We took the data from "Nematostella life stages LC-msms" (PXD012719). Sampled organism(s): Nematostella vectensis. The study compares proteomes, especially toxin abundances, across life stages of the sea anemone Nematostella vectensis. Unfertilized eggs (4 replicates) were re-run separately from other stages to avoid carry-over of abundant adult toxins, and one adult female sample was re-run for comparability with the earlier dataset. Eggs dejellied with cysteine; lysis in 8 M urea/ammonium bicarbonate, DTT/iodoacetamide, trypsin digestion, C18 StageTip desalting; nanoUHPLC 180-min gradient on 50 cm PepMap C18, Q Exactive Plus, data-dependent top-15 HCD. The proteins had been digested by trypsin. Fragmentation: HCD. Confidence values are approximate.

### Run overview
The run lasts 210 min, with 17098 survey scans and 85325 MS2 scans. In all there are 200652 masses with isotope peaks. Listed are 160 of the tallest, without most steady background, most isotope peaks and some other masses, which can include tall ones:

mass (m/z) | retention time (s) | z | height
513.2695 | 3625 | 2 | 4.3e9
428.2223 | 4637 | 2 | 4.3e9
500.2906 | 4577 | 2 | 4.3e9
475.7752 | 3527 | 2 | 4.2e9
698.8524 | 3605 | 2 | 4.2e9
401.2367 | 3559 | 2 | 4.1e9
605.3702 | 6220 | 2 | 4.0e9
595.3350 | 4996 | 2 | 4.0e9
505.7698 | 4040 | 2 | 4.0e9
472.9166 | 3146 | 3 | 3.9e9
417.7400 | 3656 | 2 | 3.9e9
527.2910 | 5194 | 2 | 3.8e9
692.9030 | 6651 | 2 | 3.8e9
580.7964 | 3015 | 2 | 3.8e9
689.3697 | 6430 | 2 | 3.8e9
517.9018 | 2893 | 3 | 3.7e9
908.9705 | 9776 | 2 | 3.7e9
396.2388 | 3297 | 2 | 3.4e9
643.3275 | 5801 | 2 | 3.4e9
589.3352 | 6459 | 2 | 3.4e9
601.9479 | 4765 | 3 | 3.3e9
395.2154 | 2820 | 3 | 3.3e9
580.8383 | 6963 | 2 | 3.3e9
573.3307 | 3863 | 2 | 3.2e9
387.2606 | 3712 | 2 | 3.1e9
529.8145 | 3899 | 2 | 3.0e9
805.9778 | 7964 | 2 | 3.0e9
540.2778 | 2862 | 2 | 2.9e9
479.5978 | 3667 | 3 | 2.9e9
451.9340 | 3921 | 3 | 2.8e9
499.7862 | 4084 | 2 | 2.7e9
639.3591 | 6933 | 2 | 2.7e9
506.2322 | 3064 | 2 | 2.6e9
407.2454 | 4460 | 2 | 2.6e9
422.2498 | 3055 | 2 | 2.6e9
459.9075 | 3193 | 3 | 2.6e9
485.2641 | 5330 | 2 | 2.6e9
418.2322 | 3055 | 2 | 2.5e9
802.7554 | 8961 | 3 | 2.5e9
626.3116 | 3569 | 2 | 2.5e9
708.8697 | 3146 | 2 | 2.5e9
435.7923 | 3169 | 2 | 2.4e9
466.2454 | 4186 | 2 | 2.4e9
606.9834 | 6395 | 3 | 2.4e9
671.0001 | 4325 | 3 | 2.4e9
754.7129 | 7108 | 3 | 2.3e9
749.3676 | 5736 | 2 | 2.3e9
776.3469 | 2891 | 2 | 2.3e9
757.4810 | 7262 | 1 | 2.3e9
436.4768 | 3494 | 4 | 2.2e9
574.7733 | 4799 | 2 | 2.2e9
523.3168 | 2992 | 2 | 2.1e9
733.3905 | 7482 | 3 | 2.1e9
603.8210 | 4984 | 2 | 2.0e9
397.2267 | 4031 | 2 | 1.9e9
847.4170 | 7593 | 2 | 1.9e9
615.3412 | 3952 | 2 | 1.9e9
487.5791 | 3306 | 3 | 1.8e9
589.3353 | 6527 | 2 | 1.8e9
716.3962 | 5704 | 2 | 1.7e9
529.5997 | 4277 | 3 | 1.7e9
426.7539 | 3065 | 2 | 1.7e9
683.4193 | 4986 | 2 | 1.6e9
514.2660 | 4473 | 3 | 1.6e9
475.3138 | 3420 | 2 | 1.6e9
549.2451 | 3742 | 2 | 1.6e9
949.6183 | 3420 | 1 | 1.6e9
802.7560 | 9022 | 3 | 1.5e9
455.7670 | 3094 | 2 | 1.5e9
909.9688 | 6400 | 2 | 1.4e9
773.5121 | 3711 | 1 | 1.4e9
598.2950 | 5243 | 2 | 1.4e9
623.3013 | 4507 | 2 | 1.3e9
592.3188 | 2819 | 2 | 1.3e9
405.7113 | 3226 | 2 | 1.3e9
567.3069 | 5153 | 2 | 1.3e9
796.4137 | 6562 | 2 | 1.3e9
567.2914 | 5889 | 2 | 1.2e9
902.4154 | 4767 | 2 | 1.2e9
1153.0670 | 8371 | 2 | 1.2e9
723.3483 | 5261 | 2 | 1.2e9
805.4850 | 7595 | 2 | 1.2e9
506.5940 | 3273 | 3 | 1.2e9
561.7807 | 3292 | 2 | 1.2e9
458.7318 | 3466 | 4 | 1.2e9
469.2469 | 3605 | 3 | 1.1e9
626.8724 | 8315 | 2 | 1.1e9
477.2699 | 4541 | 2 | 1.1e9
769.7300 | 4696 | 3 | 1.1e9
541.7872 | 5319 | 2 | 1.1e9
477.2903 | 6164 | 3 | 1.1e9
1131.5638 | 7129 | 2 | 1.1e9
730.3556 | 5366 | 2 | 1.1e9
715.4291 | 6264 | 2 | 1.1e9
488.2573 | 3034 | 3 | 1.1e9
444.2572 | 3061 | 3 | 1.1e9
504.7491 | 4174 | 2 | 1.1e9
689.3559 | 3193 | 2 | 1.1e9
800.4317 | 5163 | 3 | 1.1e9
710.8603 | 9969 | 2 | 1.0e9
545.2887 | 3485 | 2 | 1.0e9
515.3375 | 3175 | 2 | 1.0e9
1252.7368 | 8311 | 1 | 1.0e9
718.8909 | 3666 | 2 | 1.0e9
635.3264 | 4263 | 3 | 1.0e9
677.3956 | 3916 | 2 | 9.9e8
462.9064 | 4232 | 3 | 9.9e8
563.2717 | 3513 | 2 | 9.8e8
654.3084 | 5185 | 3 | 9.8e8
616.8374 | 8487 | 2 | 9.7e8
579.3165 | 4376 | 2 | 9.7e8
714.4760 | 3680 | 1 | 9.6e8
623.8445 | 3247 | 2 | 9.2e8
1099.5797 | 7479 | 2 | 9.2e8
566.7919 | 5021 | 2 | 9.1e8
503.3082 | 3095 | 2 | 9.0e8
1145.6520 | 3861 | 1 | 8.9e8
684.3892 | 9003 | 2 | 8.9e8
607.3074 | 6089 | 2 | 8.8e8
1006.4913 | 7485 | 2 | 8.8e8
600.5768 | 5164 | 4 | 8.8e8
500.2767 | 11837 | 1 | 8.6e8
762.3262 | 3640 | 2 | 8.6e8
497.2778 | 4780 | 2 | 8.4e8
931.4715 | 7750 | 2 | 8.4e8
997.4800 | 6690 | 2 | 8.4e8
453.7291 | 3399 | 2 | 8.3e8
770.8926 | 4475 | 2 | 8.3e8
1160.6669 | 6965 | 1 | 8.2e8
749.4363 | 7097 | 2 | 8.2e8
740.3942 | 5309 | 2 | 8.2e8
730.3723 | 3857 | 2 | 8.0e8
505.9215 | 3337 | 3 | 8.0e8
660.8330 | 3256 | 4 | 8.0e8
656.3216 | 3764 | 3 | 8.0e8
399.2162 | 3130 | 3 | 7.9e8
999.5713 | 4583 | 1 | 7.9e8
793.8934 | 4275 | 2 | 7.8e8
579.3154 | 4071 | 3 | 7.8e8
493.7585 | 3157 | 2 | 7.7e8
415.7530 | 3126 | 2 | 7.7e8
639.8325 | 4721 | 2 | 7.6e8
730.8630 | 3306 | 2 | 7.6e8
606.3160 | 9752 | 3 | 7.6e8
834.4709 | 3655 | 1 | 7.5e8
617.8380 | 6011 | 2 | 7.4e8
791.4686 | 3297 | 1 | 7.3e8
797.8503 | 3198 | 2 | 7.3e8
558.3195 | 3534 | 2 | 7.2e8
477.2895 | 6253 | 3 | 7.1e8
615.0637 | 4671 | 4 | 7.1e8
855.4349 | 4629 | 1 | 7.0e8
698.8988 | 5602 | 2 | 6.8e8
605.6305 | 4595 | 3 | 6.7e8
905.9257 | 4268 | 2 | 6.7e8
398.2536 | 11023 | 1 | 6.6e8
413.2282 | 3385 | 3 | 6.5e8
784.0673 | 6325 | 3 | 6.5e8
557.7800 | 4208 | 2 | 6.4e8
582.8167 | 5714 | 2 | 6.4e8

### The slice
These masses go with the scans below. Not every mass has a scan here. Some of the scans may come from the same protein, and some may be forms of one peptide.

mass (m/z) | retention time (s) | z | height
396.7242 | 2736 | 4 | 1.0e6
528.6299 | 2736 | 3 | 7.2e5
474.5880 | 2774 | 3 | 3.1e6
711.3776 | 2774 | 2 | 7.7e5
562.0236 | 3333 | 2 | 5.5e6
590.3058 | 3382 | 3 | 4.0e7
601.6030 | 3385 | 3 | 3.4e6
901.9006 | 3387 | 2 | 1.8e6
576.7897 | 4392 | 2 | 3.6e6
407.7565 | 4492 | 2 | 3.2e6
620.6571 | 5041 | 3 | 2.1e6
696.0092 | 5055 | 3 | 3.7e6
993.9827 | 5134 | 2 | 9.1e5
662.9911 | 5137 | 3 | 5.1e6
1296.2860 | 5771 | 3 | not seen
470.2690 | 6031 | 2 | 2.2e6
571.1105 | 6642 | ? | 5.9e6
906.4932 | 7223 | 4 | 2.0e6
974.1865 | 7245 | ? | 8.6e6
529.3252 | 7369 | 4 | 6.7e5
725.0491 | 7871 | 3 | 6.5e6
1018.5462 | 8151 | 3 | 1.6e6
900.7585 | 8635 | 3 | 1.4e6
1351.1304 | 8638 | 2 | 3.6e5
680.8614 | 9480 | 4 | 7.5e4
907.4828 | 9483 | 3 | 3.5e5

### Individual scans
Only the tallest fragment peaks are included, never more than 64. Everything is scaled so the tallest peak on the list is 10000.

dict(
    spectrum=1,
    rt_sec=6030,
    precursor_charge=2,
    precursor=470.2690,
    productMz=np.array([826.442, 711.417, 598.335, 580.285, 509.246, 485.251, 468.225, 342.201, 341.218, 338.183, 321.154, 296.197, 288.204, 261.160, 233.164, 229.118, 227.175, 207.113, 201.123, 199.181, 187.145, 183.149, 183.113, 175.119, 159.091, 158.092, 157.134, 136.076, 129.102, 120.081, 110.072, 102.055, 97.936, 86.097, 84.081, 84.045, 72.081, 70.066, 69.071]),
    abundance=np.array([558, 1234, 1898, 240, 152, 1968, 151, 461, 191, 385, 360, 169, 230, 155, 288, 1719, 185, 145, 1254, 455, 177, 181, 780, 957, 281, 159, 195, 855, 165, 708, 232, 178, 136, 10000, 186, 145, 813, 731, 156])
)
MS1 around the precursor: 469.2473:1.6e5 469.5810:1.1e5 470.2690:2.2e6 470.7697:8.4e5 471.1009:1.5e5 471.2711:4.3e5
Candidate: LDILFYR
Reliability: 0.99
Other contenders: none close
Identified fragments: {"y1": 175.119, "y2": 338.183, "y3": 485.251, "y4": 598.335, "y5": 711.417, "y6": 826.442, "b2": 229.118, "b3": 342.201, "y1-NH3": 158.092, "y2-NH3": 321.154, "y3-NH3": 468.225, "a2": 201.123, "IL-CO internal": 199.181, "IL internal": 227.175, "LF-CO internal": 233.164, "LF internal": 261.160, "immonium L/I": 86.097, "immonium F": 120.081, "immonium Y": 136.076}

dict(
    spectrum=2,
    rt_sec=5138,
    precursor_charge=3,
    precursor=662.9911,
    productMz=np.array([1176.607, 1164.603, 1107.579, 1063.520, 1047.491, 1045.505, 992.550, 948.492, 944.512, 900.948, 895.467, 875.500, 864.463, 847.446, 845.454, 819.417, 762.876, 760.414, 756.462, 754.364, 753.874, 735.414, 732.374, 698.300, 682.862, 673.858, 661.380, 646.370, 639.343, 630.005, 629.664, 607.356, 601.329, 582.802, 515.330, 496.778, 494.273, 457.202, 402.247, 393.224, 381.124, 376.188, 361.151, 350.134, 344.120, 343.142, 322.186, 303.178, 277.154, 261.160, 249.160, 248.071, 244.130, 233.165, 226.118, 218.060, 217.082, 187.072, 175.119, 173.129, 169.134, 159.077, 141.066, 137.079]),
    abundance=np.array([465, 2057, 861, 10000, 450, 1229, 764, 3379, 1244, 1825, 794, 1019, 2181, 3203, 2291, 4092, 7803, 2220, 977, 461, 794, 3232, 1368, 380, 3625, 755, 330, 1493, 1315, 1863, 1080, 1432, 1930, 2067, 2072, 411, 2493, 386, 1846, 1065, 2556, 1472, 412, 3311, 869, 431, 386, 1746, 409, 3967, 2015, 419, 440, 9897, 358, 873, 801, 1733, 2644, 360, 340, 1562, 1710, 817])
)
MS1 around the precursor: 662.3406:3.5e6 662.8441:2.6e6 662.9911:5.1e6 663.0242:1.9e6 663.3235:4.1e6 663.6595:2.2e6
Candidate: GEYLC[Carbamidomethyl]SIGDKEGAITAFR
Reliability: 0.99
Other contenders: none close
Identified fragments: {"y1": 175.119, "y2": 322.186, "y3": 393.224, "y4": 494.273, "y5": 607.356, "y7": 735.414, "y8": 864.463, "y9": 992.550, "y9(2+)": 496.778, "y10": 1107.579, "y11": 1164.603, "y11(2+)": 582.802, "y12(2+)": 639.343, "y13(2+)": 682.862, "y14(2+)": 762.876, "y15(2+)": 819.417, "y16(2+)": 900.948, "b2": 187.072, "b3": 350.134, "y13-H2O(2+)": 673.858, "y14-H2O(2+)": 753.874, "y14-NH3(2+)": 754.364, "a2": 159.077, "DK internal": 244.130, "C[Carbamidomethyl]S internal": 248.071, "YL-CO internal": 249.160, "YL internal": 277.154, "LC[Carbamidomethyl]S-H2O internal": 343.142, "LC[Carbamidomethyl]S internal": 361.151}

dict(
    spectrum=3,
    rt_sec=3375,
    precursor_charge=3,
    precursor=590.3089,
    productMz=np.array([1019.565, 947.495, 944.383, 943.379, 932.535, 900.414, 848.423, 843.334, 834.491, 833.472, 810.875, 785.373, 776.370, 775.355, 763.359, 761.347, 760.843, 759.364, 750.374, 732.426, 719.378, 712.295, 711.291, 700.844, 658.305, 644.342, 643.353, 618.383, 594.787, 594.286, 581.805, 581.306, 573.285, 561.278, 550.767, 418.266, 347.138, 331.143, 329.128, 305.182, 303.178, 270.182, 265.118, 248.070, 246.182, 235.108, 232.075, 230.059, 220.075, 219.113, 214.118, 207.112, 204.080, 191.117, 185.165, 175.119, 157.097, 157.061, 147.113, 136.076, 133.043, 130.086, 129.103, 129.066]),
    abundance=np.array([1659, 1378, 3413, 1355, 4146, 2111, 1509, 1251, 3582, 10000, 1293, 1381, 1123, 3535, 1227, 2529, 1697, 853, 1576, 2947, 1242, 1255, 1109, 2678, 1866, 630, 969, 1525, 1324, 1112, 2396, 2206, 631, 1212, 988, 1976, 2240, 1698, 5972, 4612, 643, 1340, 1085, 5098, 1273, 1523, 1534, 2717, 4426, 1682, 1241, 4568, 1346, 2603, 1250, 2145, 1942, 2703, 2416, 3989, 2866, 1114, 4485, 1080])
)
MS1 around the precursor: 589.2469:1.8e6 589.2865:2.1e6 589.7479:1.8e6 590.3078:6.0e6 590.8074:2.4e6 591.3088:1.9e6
Candidate: GVIVNVSSIHGTEGQSGK
Reliability: 0.90
Other contenders: none close
Identified fragments: {"y1": 147.113, "y8": 763.359, "y9": 900.414, "y11(2+)": 550.767, "y12(2+)": 594.286, "y14(2+)": 700.844, "y15(2+)": 750.374, "b2": 157.097, "b3": 270.182, "y1-NH3": 130.086, "a2": 129.103, "y12(2+) isotope": 594.787}

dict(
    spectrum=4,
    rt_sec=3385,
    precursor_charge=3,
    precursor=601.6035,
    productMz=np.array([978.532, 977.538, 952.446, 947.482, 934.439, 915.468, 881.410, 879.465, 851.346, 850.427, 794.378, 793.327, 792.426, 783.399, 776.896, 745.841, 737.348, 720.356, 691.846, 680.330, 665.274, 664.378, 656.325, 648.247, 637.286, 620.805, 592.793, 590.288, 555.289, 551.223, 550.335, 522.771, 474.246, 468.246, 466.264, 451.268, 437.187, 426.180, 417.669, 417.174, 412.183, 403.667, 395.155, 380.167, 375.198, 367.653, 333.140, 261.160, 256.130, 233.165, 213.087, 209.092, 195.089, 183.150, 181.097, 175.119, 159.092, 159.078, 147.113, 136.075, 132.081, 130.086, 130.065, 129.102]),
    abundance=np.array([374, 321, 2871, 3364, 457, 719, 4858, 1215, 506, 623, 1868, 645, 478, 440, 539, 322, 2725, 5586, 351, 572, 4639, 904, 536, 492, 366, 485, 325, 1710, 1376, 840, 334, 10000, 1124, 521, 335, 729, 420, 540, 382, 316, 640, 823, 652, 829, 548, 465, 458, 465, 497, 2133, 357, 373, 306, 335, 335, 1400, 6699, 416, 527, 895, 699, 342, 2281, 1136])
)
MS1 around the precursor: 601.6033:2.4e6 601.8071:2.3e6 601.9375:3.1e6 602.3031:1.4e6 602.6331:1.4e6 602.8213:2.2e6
Candidate: HGGGAGNNWASGFSQAER
Reliability: 0.99
Other contenders: none close
Identified fragments: {"y1": 175.119, "y3": 375.198, "y5": 590.288, "y7": 794.378, "y8": 881.410, "y9": 952.446, "b2": 195.089, "b5": 380.167, "b6": 437.187, "b8": 665.274, "b8(2+)": 333.140, "b9": 851.346, "b9(2+)": 426.180, "y9-H2O": 934.439, "b8-NH3": 648.247, "b9-H2O(2+)": 417.174, "b9-NH3(2+)": 417.669, "AS internal": 159.078, "immonium W": 159.092}

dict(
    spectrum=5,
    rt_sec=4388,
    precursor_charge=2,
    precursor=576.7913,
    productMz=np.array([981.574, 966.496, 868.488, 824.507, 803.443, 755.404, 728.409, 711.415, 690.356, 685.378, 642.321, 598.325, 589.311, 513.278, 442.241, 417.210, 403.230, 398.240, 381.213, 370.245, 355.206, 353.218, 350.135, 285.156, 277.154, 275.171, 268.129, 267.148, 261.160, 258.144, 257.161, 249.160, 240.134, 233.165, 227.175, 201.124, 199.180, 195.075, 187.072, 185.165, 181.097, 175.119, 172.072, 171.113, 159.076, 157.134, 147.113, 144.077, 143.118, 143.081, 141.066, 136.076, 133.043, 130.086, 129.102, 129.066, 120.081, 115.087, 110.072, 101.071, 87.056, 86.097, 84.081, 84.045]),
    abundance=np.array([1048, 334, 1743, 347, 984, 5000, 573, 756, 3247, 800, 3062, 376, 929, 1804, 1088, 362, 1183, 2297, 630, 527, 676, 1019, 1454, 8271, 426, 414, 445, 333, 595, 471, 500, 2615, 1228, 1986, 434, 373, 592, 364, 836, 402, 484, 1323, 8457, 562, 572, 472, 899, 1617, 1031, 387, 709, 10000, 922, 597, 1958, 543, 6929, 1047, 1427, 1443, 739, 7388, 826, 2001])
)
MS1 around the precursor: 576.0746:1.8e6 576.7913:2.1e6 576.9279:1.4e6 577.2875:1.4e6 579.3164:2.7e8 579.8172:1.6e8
Candidate: ADYITWGAQK
Reliability: 0.90
Other contenders: none close
Identified fragments: {"y1": 147.113, "y2": 275.171, "y4": 403.230, "y5": 589.311, "y6": 690.356, "y7": 803.443, "y8": 966.496, "b2": 187.072, "b3": 350.135, "y1-H2O": 129.102, "y1-NH3": 130.086, "y2-H2O": 257.161, "y2-NH3": 258.144, "a2": 159.076, "immonium Q-NH3": 84.045, "immonium K-NH3": 84.081, "immonium L/I": 86.097, "immonium Q": 101.071, "immonium Y": 136.076}

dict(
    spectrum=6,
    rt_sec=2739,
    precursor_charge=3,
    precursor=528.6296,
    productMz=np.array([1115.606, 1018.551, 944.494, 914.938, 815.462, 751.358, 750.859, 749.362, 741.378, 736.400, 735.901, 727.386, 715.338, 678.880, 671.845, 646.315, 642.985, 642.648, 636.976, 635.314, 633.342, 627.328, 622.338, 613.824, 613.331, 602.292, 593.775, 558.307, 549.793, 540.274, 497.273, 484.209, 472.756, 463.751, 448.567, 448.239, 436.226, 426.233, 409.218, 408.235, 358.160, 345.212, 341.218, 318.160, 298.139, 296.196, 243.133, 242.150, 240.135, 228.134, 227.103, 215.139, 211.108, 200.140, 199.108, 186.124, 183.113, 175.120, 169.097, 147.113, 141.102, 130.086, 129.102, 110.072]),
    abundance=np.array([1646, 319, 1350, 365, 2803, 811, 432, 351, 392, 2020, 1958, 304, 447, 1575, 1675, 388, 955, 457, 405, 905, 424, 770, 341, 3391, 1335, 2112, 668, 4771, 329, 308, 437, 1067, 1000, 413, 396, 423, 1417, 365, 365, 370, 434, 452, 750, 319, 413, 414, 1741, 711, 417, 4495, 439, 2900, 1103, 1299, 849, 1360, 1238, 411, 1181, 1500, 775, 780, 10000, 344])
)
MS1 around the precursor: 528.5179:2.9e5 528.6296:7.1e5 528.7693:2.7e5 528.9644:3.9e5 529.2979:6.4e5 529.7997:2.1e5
Candidate: LNIQPEKQEQTKK
Reliability: 0.75
Other contenders: none close
Identified fragments: {"y1": 147.113, "y8": 1018.551, "y9": 1115.606, "y9(2+)": 558.307, "y10(2+)": 622.338, "y11(2+)": 678.880, "y12(2+)": 735.901, "b2": 228.134, "b3": 341.218, "y1-H2O": 129.102, "y1-NH3": 130.086, "y9-NH3(2+)": 549.793, "y10-H2O(2+)": 613.331, "y10-NH3(2+)": 613.824, "y12-NH3(2+)": 727.386, "b2-NH3": 211.108, "a2": 200.140, "y12(2+) isotope": 736.400}

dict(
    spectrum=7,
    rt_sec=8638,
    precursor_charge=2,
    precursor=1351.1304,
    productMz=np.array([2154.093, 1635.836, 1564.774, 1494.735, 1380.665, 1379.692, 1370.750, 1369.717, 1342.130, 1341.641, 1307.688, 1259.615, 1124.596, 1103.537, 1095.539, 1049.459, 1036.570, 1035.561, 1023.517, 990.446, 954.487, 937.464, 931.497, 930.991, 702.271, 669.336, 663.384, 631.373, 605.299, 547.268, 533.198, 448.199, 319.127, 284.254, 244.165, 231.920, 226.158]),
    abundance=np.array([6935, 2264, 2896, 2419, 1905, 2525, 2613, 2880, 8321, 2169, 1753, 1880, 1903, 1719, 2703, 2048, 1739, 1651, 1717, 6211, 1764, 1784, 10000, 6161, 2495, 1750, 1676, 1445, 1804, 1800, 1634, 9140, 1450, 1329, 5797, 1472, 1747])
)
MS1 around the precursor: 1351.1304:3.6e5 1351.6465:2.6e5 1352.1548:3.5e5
Candidate: QNVFDDFQAAANYLISHEYTEPK at M+1
Reliability: 0.45
Other contenders: QN[Deamidated]VFDDFQAAANYLISHEYTEPK, 0.10
The 1 Da shift has two readings: isotope or deamidation.
Identified fragments, taking the likeliest candidate: {"y2": 244.165, "y8": 990.446, "y9": 1103.537, "y11": 1379.692, "y13": 1564.774, "b6-NH3": 702.271, "precursor-H2O(2+)": 1341.641, "precursor-NH3(2+)": 1342.130}

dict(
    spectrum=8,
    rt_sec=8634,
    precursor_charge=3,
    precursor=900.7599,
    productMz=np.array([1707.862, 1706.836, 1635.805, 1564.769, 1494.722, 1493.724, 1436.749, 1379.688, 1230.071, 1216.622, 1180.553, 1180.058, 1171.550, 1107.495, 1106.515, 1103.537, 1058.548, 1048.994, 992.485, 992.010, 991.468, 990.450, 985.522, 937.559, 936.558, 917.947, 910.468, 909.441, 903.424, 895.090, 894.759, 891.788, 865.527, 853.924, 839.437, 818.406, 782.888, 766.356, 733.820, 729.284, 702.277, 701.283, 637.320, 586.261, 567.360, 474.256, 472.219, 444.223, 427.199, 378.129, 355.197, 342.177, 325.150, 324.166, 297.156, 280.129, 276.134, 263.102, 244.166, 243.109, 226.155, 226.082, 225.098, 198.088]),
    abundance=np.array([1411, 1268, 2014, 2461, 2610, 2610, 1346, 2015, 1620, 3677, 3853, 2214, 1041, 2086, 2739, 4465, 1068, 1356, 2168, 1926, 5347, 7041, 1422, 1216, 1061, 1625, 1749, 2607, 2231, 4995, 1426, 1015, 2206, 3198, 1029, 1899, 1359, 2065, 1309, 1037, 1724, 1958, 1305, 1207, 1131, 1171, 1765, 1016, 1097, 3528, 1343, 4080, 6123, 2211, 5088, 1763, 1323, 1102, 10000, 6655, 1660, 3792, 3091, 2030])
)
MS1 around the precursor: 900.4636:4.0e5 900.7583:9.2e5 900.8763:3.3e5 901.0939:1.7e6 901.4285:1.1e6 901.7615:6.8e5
Candidate: QNVFDDFQAAANYLISHEYTEPK
Reliability: 0.99
Other contenders: none close
Identified fragments: {"y2": 244.166, "y4": 474.256, "y5": 637.320, "y6": 766.356, "y7": 903.424, "y8": 990.450, "y9": 1103.537, "y10": 1216.622, "y11": 1379.688, "y12": 1493.724, "y13": 1564.769, "y13(2+)": 782.888, "y14": 1635.805, "y14(2+)": 818.406, "y15": 1706.836, "y15(2+)": 853.924, "y16(2+)": 917.947, "y18(2+)": 1048.994, "y19(2+)": 1106.515, "y20(2+)": 1180.058, "b2": 243.109, "b3": 342.177, "y2-H2O": 226.155, "y3-H2O": 355.197, "y16-NH3(2+)": 909.441, "y20-NH3(2+)": 1171.550, "b2-H2O": 225.098, "b2-NH3": 226.082, "b3-H2O": 324.166, "b3-NH3": 325.150, "b4-NH3": 472.219, "b5-H2O": 586.261, "b6-H2O": 701.283, "b6-NH3": 702.277, "precursor-H2O(3+)": 894.759, "precursor-NH3(3+)": 895.090, "FD internal": 263.102, "FQ internal": 276.134, "FDD internal": 378.129, "y20(2+) isotope": 1180.553, "y12 isotope": 1494.722}

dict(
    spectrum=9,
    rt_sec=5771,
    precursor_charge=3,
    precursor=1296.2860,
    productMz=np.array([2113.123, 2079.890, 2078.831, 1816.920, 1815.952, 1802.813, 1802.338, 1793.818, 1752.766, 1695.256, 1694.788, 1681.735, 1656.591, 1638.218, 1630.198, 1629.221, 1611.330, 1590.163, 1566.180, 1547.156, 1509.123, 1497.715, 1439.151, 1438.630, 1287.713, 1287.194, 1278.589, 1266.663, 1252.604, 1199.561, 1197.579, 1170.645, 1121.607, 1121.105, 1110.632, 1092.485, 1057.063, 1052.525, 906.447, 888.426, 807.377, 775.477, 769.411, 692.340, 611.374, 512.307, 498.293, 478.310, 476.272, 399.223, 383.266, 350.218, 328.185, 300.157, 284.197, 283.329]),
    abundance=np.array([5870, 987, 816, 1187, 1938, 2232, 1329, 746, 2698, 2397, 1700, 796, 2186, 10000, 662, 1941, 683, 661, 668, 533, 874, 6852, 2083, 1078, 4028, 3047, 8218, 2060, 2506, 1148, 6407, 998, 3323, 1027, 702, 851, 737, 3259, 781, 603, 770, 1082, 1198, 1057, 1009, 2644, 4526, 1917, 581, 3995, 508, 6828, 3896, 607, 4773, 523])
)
Candidate: AVIVDLPSSEGQNTAQEFGSHC[Carbamidomethyl]TFIPGHVDSESEIK at M+1
Reliability: 0.80
Other contenders: AVIVDLPSSEGQN[Deamidated]TAQEFGSHC[Carbamidomethyl]TFIPGHVDSESEIK, 0.05
The 1 Da shift has two readings: isotope or deamidation.
Identified fragments, taking the likeliest candidate: {"y4": 476.272, "y6": 692.340, "y7": 807.377, "y8": 906.447, "y11": 1197.579, "y30(2+)": 1638.218, "y31(2+)": 1694.788, "b3": 284.197, "b4": 383.266, "b5": 498.293, "b6": 611.374, "y8-H2O": 888.426, "y30-H2O(2+)": 1629.221, "IVD internal": 328.185}

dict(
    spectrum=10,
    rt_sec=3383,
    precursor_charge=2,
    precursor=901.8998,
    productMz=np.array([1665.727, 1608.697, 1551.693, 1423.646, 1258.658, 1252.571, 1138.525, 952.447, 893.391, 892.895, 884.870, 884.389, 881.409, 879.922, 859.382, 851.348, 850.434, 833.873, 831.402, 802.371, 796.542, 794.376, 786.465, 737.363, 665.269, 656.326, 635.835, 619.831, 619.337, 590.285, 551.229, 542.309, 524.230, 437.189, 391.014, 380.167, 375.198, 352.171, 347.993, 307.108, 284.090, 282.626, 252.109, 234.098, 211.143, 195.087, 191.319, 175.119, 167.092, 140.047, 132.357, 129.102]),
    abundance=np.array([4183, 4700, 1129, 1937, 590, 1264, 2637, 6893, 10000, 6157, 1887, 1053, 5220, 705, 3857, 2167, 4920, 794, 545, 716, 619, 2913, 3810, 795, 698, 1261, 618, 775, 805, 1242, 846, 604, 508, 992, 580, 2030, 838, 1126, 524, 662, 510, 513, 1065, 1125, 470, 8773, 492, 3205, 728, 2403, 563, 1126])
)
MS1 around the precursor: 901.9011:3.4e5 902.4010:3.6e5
Same neutral mass as scan 4, at another charge and at about the same time. The peaks in common include scan 4's b8, b9, y1, y3, y5, y7, y8 and y9.
Candidate: HGGGAGNNWASGFSQAER
Reliability: 0.99
Other contenders: none close
Identified fragments: {"y1": 175.119, "y3": 375.198, "y5": 590.285, "y6": 737.363, "y7": 794.376, "y8": 881.409, "y9": 952.447, "y10": 1138.525, "y11": 1252.571, "y13": 1423.646, "y15": 1551.693, "y16": 1608.697, "y17": 1665.727, "b2": 195.087, "b3": 252.109, "b5": 380.167, "b6": 437.189, "b7": 551.229, "b8": 665.269, "b9": 851.348, "b3-H2O": 234.098, "a2": 167.092, "a5": 352.171, "precursor-H2O(2+)": 892.895, "precursor-NH3(2+)": 893.391}

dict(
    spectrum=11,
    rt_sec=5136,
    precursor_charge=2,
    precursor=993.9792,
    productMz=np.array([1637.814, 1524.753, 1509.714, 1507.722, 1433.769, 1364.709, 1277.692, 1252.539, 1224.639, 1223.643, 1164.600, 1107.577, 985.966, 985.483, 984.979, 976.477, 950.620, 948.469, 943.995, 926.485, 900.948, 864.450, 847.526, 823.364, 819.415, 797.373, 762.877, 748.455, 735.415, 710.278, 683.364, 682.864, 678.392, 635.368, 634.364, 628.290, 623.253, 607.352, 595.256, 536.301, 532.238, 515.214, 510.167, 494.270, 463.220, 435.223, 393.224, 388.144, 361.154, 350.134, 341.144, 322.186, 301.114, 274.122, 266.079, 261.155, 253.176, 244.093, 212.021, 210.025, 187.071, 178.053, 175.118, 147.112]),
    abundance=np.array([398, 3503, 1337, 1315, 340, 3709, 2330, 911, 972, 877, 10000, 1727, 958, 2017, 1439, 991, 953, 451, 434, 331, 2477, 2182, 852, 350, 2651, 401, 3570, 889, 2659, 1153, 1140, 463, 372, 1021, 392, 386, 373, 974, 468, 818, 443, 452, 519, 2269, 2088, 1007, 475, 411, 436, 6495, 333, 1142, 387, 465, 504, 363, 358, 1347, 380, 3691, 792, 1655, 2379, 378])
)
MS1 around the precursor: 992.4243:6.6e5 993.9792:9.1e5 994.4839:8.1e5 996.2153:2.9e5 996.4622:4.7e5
The same neutral mass as scan 2, at another charge and at about the same time. Recurring here: that scan's y7, y8, y10, y11, y13(2+), y14(2+), y15(2+) and y16(2+).
Candidate: GEYLC[Carbamidomethyl]SIGDKEGAITAFR
Reliability: 0.99
Other contenders: none close
Identified fragments: {"y1": 175.118, "y2": 322.186, "y3": 393.224, "y4": 494.270, "y5": 607.352, "y6": 678.392, "y7": 735.415, "y8": 864.450, "y10": 1107.577, "y11": 1164.600, "y12": 1277.692, "y13": 1364.709, "y13(2+)": 682.864, "y14": 1524.753, "y14(2+)": 762.877, "y15": 1637.814, "y15(2+)": 819.415, "y16(2+)": 900.948, "b2": 187.071, "b3": 350.134, "b4": 463.220, "b5": 623.253, "b6": 710.278, "b7": 823.364, "b11": 1252.539, "y14-NH3": 1507.722, "a4": 435.223, "a5": 595.256, "precursor-H2O(2+)": 984.979, "LC[Carbamidomethyl] internal": 274.122, "LC[Carbamidomethyl]S internal": 361.154, "precursor-H2O(2+) isotope": 985.483}

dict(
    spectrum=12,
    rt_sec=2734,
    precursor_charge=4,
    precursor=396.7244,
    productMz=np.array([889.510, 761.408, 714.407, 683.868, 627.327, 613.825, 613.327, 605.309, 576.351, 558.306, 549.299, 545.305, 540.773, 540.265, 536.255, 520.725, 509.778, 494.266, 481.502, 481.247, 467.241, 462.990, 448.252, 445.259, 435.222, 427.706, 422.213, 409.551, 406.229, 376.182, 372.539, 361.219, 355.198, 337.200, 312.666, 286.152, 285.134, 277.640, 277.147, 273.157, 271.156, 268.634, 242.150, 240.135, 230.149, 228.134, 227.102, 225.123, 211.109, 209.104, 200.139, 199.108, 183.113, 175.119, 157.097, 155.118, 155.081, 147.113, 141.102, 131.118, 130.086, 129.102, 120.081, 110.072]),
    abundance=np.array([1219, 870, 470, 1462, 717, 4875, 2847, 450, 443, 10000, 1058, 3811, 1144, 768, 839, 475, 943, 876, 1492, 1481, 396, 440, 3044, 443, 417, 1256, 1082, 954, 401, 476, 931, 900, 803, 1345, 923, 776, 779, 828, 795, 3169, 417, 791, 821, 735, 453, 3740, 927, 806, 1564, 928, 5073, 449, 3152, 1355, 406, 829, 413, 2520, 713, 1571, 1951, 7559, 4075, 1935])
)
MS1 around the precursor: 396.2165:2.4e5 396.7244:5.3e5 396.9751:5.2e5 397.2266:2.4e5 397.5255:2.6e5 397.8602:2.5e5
Candidate: LNIQPEKQEQTKK
Reliability: 0.75
Other contenders: none close
Identified fragments: {"y1": 147.113, "y6": 761.408, "y7": 889.510, "y7(2+)": 445.259, "y8(2+)": 509.778, "y9(2+)": 558.306, "y9(3+)": 372.539, "b2": 228.134, "y1-H2O": 129.102, "y1-NH3": 130.086, "y10-H2O(2+)": 613.327, "y10-NH3(2+)": 613.825, "b2-NH3": 211.109, "b5-NH3": 549.299, "a2": 200.139, "PEK internal": 355.198}

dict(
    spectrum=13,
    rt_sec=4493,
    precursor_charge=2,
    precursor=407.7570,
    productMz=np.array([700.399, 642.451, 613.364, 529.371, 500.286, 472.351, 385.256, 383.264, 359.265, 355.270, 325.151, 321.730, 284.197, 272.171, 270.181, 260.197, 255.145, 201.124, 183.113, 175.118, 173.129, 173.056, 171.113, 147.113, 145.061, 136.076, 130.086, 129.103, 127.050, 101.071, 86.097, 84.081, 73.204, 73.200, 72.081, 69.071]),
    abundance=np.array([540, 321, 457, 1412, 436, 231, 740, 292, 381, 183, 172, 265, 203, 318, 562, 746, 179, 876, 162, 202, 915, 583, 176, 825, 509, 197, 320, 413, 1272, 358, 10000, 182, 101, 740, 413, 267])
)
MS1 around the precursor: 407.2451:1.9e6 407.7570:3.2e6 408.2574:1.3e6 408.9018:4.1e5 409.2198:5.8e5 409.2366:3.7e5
Candidate: GDLGLVLK
Reliability: 0.99
Other contenders: none close
Identified fragments: {"y1": 147.113, "y2": 260.197, "y3": 359.265, "y4": 472.351, "y5": 529.371, "y6": 642.451, "y6(2+)": 321.730, "b2": 173.056, "y1-H2O": 129.103, "y1-NH3": 130.086, "b4-H2O": 325.151, "a2": 145.061, "LG internal": 171.113, "GLV internal": 270.181, "LGL internal": 284.197, "LGLV internal": 383.264, "immonium V": 72.081, "immonium K-NH3": 84.081, "immonium L/I": 86.097}

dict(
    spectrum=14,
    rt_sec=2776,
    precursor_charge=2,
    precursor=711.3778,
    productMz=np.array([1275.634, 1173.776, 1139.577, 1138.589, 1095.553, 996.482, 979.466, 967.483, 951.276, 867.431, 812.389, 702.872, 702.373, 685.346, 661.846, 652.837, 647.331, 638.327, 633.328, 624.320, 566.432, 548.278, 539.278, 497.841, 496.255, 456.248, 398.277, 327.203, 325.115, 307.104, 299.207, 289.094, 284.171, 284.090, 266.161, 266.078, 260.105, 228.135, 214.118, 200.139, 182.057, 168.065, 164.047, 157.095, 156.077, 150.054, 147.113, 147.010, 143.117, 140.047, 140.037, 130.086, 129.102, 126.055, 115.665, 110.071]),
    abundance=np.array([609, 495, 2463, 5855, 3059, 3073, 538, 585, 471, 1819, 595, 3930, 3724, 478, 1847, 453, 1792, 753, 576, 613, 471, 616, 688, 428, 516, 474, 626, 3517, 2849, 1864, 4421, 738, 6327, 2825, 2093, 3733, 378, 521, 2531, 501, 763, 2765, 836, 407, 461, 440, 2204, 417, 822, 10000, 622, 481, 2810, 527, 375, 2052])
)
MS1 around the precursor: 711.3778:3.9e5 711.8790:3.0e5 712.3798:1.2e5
Candidate: VGGIVETNRPDHK
Reliability: 0.99
Other contenders: none close
Identified fragments: {"y1": 147.113, "y2": 284.171, "y4": 496.255, "y7": 867.431, "y8": 996.482, "y9": 1095.553, "y9(2+)": 548.278, "y11(2+)": 633.328, "y12(2+)": 661.846, "b2": 157.095, "b3": 214.118, "b4": 327.203, "b11": 1138.589, "b12": 1275.634, "b12(2+)": 638.327, "y1-NH3": 130.086, "y2-H2O": 266.161, "y8-NH3": 979.466, "y9-H2O(2+)": 539.278, "y11-H2O(2+)": 624.320, "y12-H2O(2+)": 652.837, "a2": 129.102, "a4": 299.207, "precursor-H2O(2+)": 702.373, "precursor-NH3(2+)": 702.872, "GGI internal": 228.135, "immonium H": 110.071}

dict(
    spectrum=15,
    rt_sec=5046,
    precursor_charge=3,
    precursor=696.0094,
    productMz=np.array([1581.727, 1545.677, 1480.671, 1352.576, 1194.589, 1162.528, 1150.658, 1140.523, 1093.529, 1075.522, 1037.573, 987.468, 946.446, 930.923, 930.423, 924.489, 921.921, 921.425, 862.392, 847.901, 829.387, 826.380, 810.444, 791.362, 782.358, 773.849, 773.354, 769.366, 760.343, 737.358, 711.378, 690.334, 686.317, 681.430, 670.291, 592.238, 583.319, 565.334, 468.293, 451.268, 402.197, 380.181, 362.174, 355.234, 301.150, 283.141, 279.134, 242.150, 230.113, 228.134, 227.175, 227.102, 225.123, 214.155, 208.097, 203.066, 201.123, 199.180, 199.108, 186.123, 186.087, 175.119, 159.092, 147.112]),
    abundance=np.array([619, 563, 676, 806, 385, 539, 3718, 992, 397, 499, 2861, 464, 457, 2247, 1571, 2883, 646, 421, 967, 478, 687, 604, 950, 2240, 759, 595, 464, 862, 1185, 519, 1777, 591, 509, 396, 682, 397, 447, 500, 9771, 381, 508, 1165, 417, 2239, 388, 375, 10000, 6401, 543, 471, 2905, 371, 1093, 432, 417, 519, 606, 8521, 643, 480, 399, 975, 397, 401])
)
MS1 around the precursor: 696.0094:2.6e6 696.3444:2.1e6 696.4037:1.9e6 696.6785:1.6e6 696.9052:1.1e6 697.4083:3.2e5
Candidate: LLSDGQGFKPESFGDKTPY
Reliability: 0.80
Other contenders: none close
Identified fragments: {"y2": 279.134, "y3": 380.181, "y10": 1140.523, "y17(2+)": 930.423, "b2": 227.175, "y3-H2O": 362.174, "y17-H2O(2+)": 921.425, "a2": 199.180, "precursor-NH3(3+)": 690.334, "GDK internal": 301.150, "GDKT internal": 402.197, "y17-H2O(2+) isotope": 921.921, "y17(2+) isotope": 930.923}

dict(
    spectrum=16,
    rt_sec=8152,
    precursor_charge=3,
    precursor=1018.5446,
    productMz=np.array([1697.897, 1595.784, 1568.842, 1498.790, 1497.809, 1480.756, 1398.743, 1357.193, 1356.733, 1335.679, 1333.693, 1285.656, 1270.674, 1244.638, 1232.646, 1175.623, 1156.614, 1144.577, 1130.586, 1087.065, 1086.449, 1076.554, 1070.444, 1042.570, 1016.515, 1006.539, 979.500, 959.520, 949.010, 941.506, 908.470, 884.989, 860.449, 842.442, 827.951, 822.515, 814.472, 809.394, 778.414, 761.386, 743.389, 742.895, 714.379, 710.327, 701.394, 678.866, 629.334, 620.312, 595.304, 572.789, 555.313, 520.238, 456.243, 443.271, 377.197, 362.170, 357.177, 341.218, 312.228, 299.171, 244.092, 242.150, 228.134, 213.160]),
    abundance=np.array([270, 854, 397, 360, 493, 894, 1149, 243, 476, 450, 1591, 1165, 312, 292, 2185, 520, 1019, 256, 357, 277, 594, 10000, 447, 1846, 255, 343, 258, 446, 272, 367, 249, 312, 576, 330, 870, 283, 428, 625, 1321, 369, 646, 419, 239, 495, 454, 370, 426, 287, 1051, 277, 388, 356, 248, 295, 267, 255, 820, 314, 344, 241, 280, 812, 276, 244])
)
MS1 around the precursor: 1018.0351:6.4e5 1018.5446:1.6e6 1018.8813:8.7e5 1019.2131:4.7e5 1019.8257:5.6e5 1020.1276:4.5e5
Candidate: RTGKPEEFAQLVQAVIENPMINGEIIR at M+1
Reliability: 0.99
Other contenders: none close
Identified fragments: {"y6": 701.394, "y7": 814.472, "y9": 1042.570, "y10": 1156.614, "y11": 1285.656, "y12": 1398.743, "y13": 1497.809, "y14": 1568.842, "b4": 443.271, "b9": 1016.515, "b10": 1144.577, "b10(2+)": 572.789, "b11(2+)": 629.334, "b12": 1356.733, "b12(2+)": 678.866, "b13(2+)": 742.895, "b14(2+)": 778.414, "b15(2+)": 827.951, "b17(2+)": 949.010, "VQA internal": 299.171, "QLV internal": 341.218, "IEN internal": 357.177, "VIEN internal": 456.243}

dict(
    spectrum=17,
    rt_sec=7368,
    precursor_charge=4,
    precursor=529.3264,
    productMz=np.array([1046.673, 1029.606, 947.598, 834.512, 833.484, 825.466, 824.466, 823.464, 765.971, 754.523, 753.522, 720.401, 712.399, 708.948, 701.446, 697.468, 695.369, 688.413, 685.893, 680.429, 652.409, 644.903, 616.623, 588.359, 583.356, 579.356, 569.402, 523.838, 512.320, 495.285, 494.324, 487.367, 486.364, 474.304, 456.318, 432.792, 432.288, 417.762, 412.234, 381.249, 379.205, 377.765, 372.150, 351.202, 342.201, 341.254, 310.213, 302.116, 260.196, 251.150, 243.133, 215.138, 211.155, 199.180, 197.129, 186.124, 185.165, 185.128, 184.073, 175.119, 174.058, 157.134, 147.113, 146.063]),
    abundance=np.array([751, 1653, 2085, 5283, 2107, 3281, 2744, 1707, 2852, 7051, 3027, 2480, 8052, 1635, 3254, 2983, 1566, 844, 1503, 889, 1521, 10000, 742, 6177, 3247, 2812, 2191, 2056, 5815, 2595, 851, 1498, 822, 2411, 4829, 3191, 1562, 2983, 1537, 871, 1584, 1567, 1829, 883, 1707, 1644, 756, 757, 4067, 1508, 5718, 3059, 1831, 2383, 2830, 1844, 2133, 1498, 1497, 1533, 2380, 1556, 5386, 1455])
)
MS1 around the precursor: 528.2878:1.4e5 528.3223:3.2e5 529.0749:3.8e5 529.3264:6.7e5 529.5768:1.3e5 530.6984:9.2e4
Candidate: KVINGAEILEVLHQLPVIK at M+1
Reliability: 0.99
Other contenders: none close
Identified fragments: {"y1": 147.113, "y2": 260.196, "y4": 456.318, "y5": 569.402, "y6": 697.468, "y7": 834.512, "y7(2+)": 417.762, "y8": 947.598, "y8(2+)": 474.304, "y9": 1046.673, "y9(2+)": 523.838, "y10(2+)": 588.359, "y11(2+)": 644.903, "y12(2+)": 701.446, "y13(2+)": 765.971, "b3": 341.254, "b5": 512.320, "b6": 583.356, "b7": 712.399, "y6-NH3": 680.429, "y10-H2O(2+)": 579.356, "b7-NH3": 695.369, "PV internal": 197.129, "EI-CO internal": 215.138, "EI internal": 243.133, "LH internal": 251.150, "LPV internal": 310.213, "LEV internal": 342.201, "NGAE internal": 372.150}

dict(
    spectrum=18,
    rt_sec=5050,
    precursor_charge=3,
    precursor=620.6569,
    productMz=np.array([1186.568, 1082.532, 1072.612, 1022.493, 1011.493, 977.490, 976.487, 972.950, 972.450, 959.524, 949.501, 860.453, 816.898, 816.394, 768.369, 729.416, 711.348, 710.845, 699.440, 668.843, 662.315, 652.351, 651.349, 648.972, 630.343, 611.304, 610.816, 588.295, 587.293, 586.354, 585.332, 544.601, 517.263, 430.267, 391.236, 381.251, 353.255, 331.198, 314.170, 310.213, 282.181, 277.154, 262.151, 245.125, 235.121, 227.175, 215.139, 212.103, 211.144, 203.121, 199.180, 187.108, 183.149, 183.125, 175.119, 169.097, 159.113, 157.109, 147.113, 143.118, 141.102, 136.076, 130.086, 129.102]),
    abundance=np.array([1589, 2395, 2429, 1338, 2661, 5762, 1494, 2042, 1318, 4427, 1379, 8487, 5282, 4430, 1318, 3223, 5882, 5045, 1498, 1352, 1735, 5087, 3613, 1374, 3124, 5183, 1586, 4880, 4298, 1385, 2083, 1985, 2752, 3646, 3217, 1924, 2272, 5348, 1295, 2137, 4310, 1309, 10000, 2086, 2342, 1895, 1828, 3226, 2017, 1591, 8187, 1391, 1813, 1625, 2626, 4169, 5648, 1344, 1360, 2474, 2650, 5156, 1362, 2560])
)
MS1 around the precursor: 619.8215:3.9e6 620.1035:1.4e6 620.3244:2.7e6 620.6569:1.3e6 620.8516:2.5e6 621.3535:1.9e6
Candidate: LIPNPHFFEDKEPFK at M+2
Reliability: 0.90
Other contenders: none close
Identified fragments: {"y1": 147.113, "y3": 391.236, "y9": 1186.568, "y10(2+)": 662.315, "y11(2+)": 710.845, "y13(2+)": 816.394, "y13(3+)": 544.601, "b2": 227.175, "y1-H2O": 129.102, "y1-NH3": 130.086, "y2-NH3": 277.154, "y8-NH3": 1022.493, "b8-NH3": 949.501, "a2": 199.180, "y11(2+) isotope": 711.348, "y13(2+) isotope": 816.898}

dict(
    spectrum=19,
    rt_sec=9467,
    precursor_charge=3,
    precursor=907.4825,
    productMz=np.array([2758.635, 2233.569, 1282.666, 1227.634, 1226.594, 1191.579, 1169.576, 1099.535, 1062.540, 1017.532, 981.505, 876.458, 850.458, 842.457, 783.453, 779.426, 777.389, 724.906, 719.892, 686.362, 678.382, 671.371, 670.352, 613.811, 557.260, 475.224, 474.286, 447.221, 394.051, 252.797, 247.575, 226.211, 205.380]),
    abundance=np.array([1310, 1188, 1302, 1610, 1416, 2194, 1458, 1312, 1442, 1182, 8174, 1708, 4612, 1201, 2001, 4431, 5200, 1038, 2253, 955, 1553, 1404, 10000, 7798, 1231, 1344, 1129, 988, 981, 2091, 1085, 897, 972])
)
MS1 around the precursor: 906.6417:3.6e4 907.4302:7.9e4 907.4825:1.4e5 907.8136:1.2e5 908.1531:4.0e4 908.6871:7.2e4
Candidate: IPNPTFSQVNQLVSTIMATSTTTLR
Reliability: 0.90
Other contenders: none close
Identified fragments: {"y6": 678.382, "y7": 779.426, "y8": 850.458, "y9": 981.505, "y12": 1282.666, "b6": 670.352, "b11": 1226.594, "y19-NH3(2+)": 1017.532}

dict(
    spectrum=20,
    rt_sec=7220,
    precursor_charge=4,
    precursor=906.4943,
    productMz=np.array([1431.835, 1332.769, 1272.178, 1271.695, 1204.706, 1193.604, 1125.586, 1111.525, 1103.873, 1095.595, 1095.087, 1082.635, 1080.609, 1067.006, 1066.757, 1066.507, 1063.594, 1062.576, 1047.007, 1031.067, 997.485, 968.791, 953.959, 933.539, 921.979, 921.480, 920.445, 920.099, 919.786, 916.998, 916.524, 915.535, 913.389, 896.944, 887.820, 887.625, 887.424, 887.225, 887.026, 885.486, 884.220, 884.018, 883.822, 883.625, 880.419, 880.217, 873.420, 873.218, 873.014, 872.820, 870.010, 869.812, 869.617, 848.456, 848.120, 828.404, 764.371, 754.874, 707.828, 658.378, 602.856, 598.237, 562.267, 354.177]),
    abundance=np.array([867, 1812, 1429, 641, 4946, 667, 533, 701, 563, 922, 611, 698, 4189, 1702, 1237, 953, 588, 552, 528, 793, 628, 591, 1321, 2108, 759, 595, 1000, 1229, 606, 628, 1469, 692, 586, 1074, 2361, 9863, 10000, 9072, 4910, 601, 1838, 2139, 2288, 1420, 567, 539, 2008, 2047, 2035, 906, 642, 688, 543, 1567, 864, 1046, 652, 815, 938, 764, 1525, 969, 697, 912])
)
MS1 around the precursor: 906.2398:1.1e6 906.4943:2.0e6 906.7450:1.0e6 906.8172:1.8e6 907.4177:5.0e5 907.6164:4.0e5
Candidate: KLIQTYSVFPQQEDISDVVVQPYNSILTLKR at M+1
Reliability: 0.80
Other contenders: KLIQTYSVFPQQ[Deamidated]EDISDVVVQPYNSILTLKR, 0.05
The 1 Da shift has two readings: isotope or deamidation.
Identified fragments, taking the likeliest candidate: {"y10": 1204.706, "y10(2+)": 602.856, "y11": 1332.769, "y12": 1431.835, "y15(2+)": 873.014, "y16(2+)": 916.524, "y19(2+)": 1095.087, "y22(2+)": 1271.695, "y22(3+)": 848.120, "b8": 933.539, "b9": 1080.609, "y11-NH3(2+)": 658.378, "b8-H2O": 915.535, "b9-NH3": 1063.594, "PQQ internal": 354.177, "y22(3+) isotope": 848.456, "y19(2+) isotope": 1095.595}

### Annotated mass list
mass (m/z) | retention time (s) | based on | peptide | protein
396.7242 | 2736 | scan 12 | LNIQPEKQEQTKK (uncertain) | -
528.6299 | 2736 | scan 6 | LNIQPEKQEQTKK (uncertain) | -
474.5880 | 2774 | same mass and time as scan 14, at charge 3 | VGGIVETNRPDHK | 26S proteasome non-ATPase regulatory subunit 6 (A7SZN8)
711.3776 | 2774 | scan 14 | VGGIVETNRPDHK | 26S proteasome non-ATPase regulatory subunit 6 (A7SZN8)
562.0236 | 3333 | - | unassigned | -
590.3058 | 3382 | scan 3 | GVIVNVSSIHGTEGQSGK | Uncharacterized protein (A7RVM1)
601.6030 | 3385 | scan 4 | HGGGAGNNWASGFSQAER | Tubulin gamma chain (A7SSE3)
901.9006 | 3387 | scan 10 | HGGGAGNNWASGFSQAER | Tubulin gamma chain (A7SSE3)
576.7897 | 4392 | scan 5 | ADYITWGAQK | Tubulin gamma chain (A7SSE3)
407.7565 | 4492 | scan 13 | GDLGLVLK | Calnexin (A7RFV3)
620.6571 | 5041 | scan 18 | LIPNPHFFEDKEPFK at M+2 | Calnexin (A7RFV3)
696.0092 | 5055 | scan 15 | LLSDGQGFKPESFGDKTPY (uncertain) | Calnexin (A7RFV3), if the peptide is right
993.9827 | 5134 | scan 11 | GEYLC[Carbamidomethyl]SIGDKEGAITAFR | 26S proteasome non-ATPase regulatory subunit 6 (A7SZN8)
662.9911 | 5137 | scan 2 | GEYLC[Carbamidomethyl]SIGDKEGAITAFR | 26S proteasome non-ATPase regulatory subunit 6 (A7SZN8)
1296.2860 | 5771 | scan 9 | AVIVDLPSSEGQNTAQEFGSHC[Carbamidomethyl]TFIPGHVDSESEIK at M+1 (uncertain) | Uncharacterized protein (A7RVM1)
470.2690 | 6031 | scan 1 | LDILFYR | 26S proteasome non-ATPase regulatory subunit 6 (A7SZN8)
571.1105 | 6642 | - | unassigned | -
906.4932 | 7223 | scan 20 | KLIQTYSVFPQQEDISDVVVQPYNSILTLKR at M+1 (uncertain) | Tubulin gamma chain (A7SSE3)
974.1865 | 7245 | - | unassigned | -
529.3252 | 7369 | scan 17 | KVINGAEILEVLHQLPVIK at M+1 | 26S proteasome non-ATPase regulatory subunit 6 (A7SZN8)
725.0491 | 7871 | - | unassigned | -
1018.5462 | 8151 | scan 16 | RTGKPEEFAQLVQAVIENPMINGEIIR at M+1 | Uncharacterized protein (A7RVM1)
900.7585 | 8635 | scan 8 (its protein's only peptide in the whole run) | QNVFDDFQAAANYLISHEYTEPK | Prolyl endopeptidase (A7T1N8) (rests on one peptide)
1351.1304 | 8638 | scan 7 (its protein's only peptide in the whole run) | QNVFDDFQAAANYLISHEYTEPK at M+1 (only a guess) | Prolyl endopeptidase (A7T1N8), if the peptide is right (rests on one peptide)
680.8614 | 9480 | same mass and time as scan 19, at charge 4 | IPNPTFSQVNQLVSTIMATSTTTLR | Tubulin gamma chain (A7SSE3)
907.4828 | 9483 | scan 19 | IPNPTFSQVNQLVSTIMATSTTTLR | Tubulin gamma chain (A7SSE3)

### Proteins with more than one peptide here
- Scans 1, 2, 11, 14 and 17: 4 peptides of 26S proteasome non-ATPase regulatory subunit 6 (NEMVEDRAFT_v1g195005, A7SZN8). These scans cover residues 108-125, 138-144, 239-257 and 350-362 of its 389 residues.
- Scans 3, 9 and 16: 3 peptides of Uncharacterized protein (NEMVEDRAFT_v1g163219, A7RVM1). These scans cover residues 32-67, 142-159 and 221-247 of its 254 residues.
- Scans 4, 5, 10, 19 and 20: 4 peptides of Tubulin gamma chain (NEMVEDRAFT_v1g173802, A7SSE3). These scans cover residues 96-113, 164-194, 220-244 and 441-450 of its 463 residues.
- Scans 13 and 18: 2 peptides of Calnexin (NEMVEDRAFT_v1g80092, A7RFV3). These scans cover residues 34-41 and 318-332 of its 433 residues. Scan 15 may belong here too.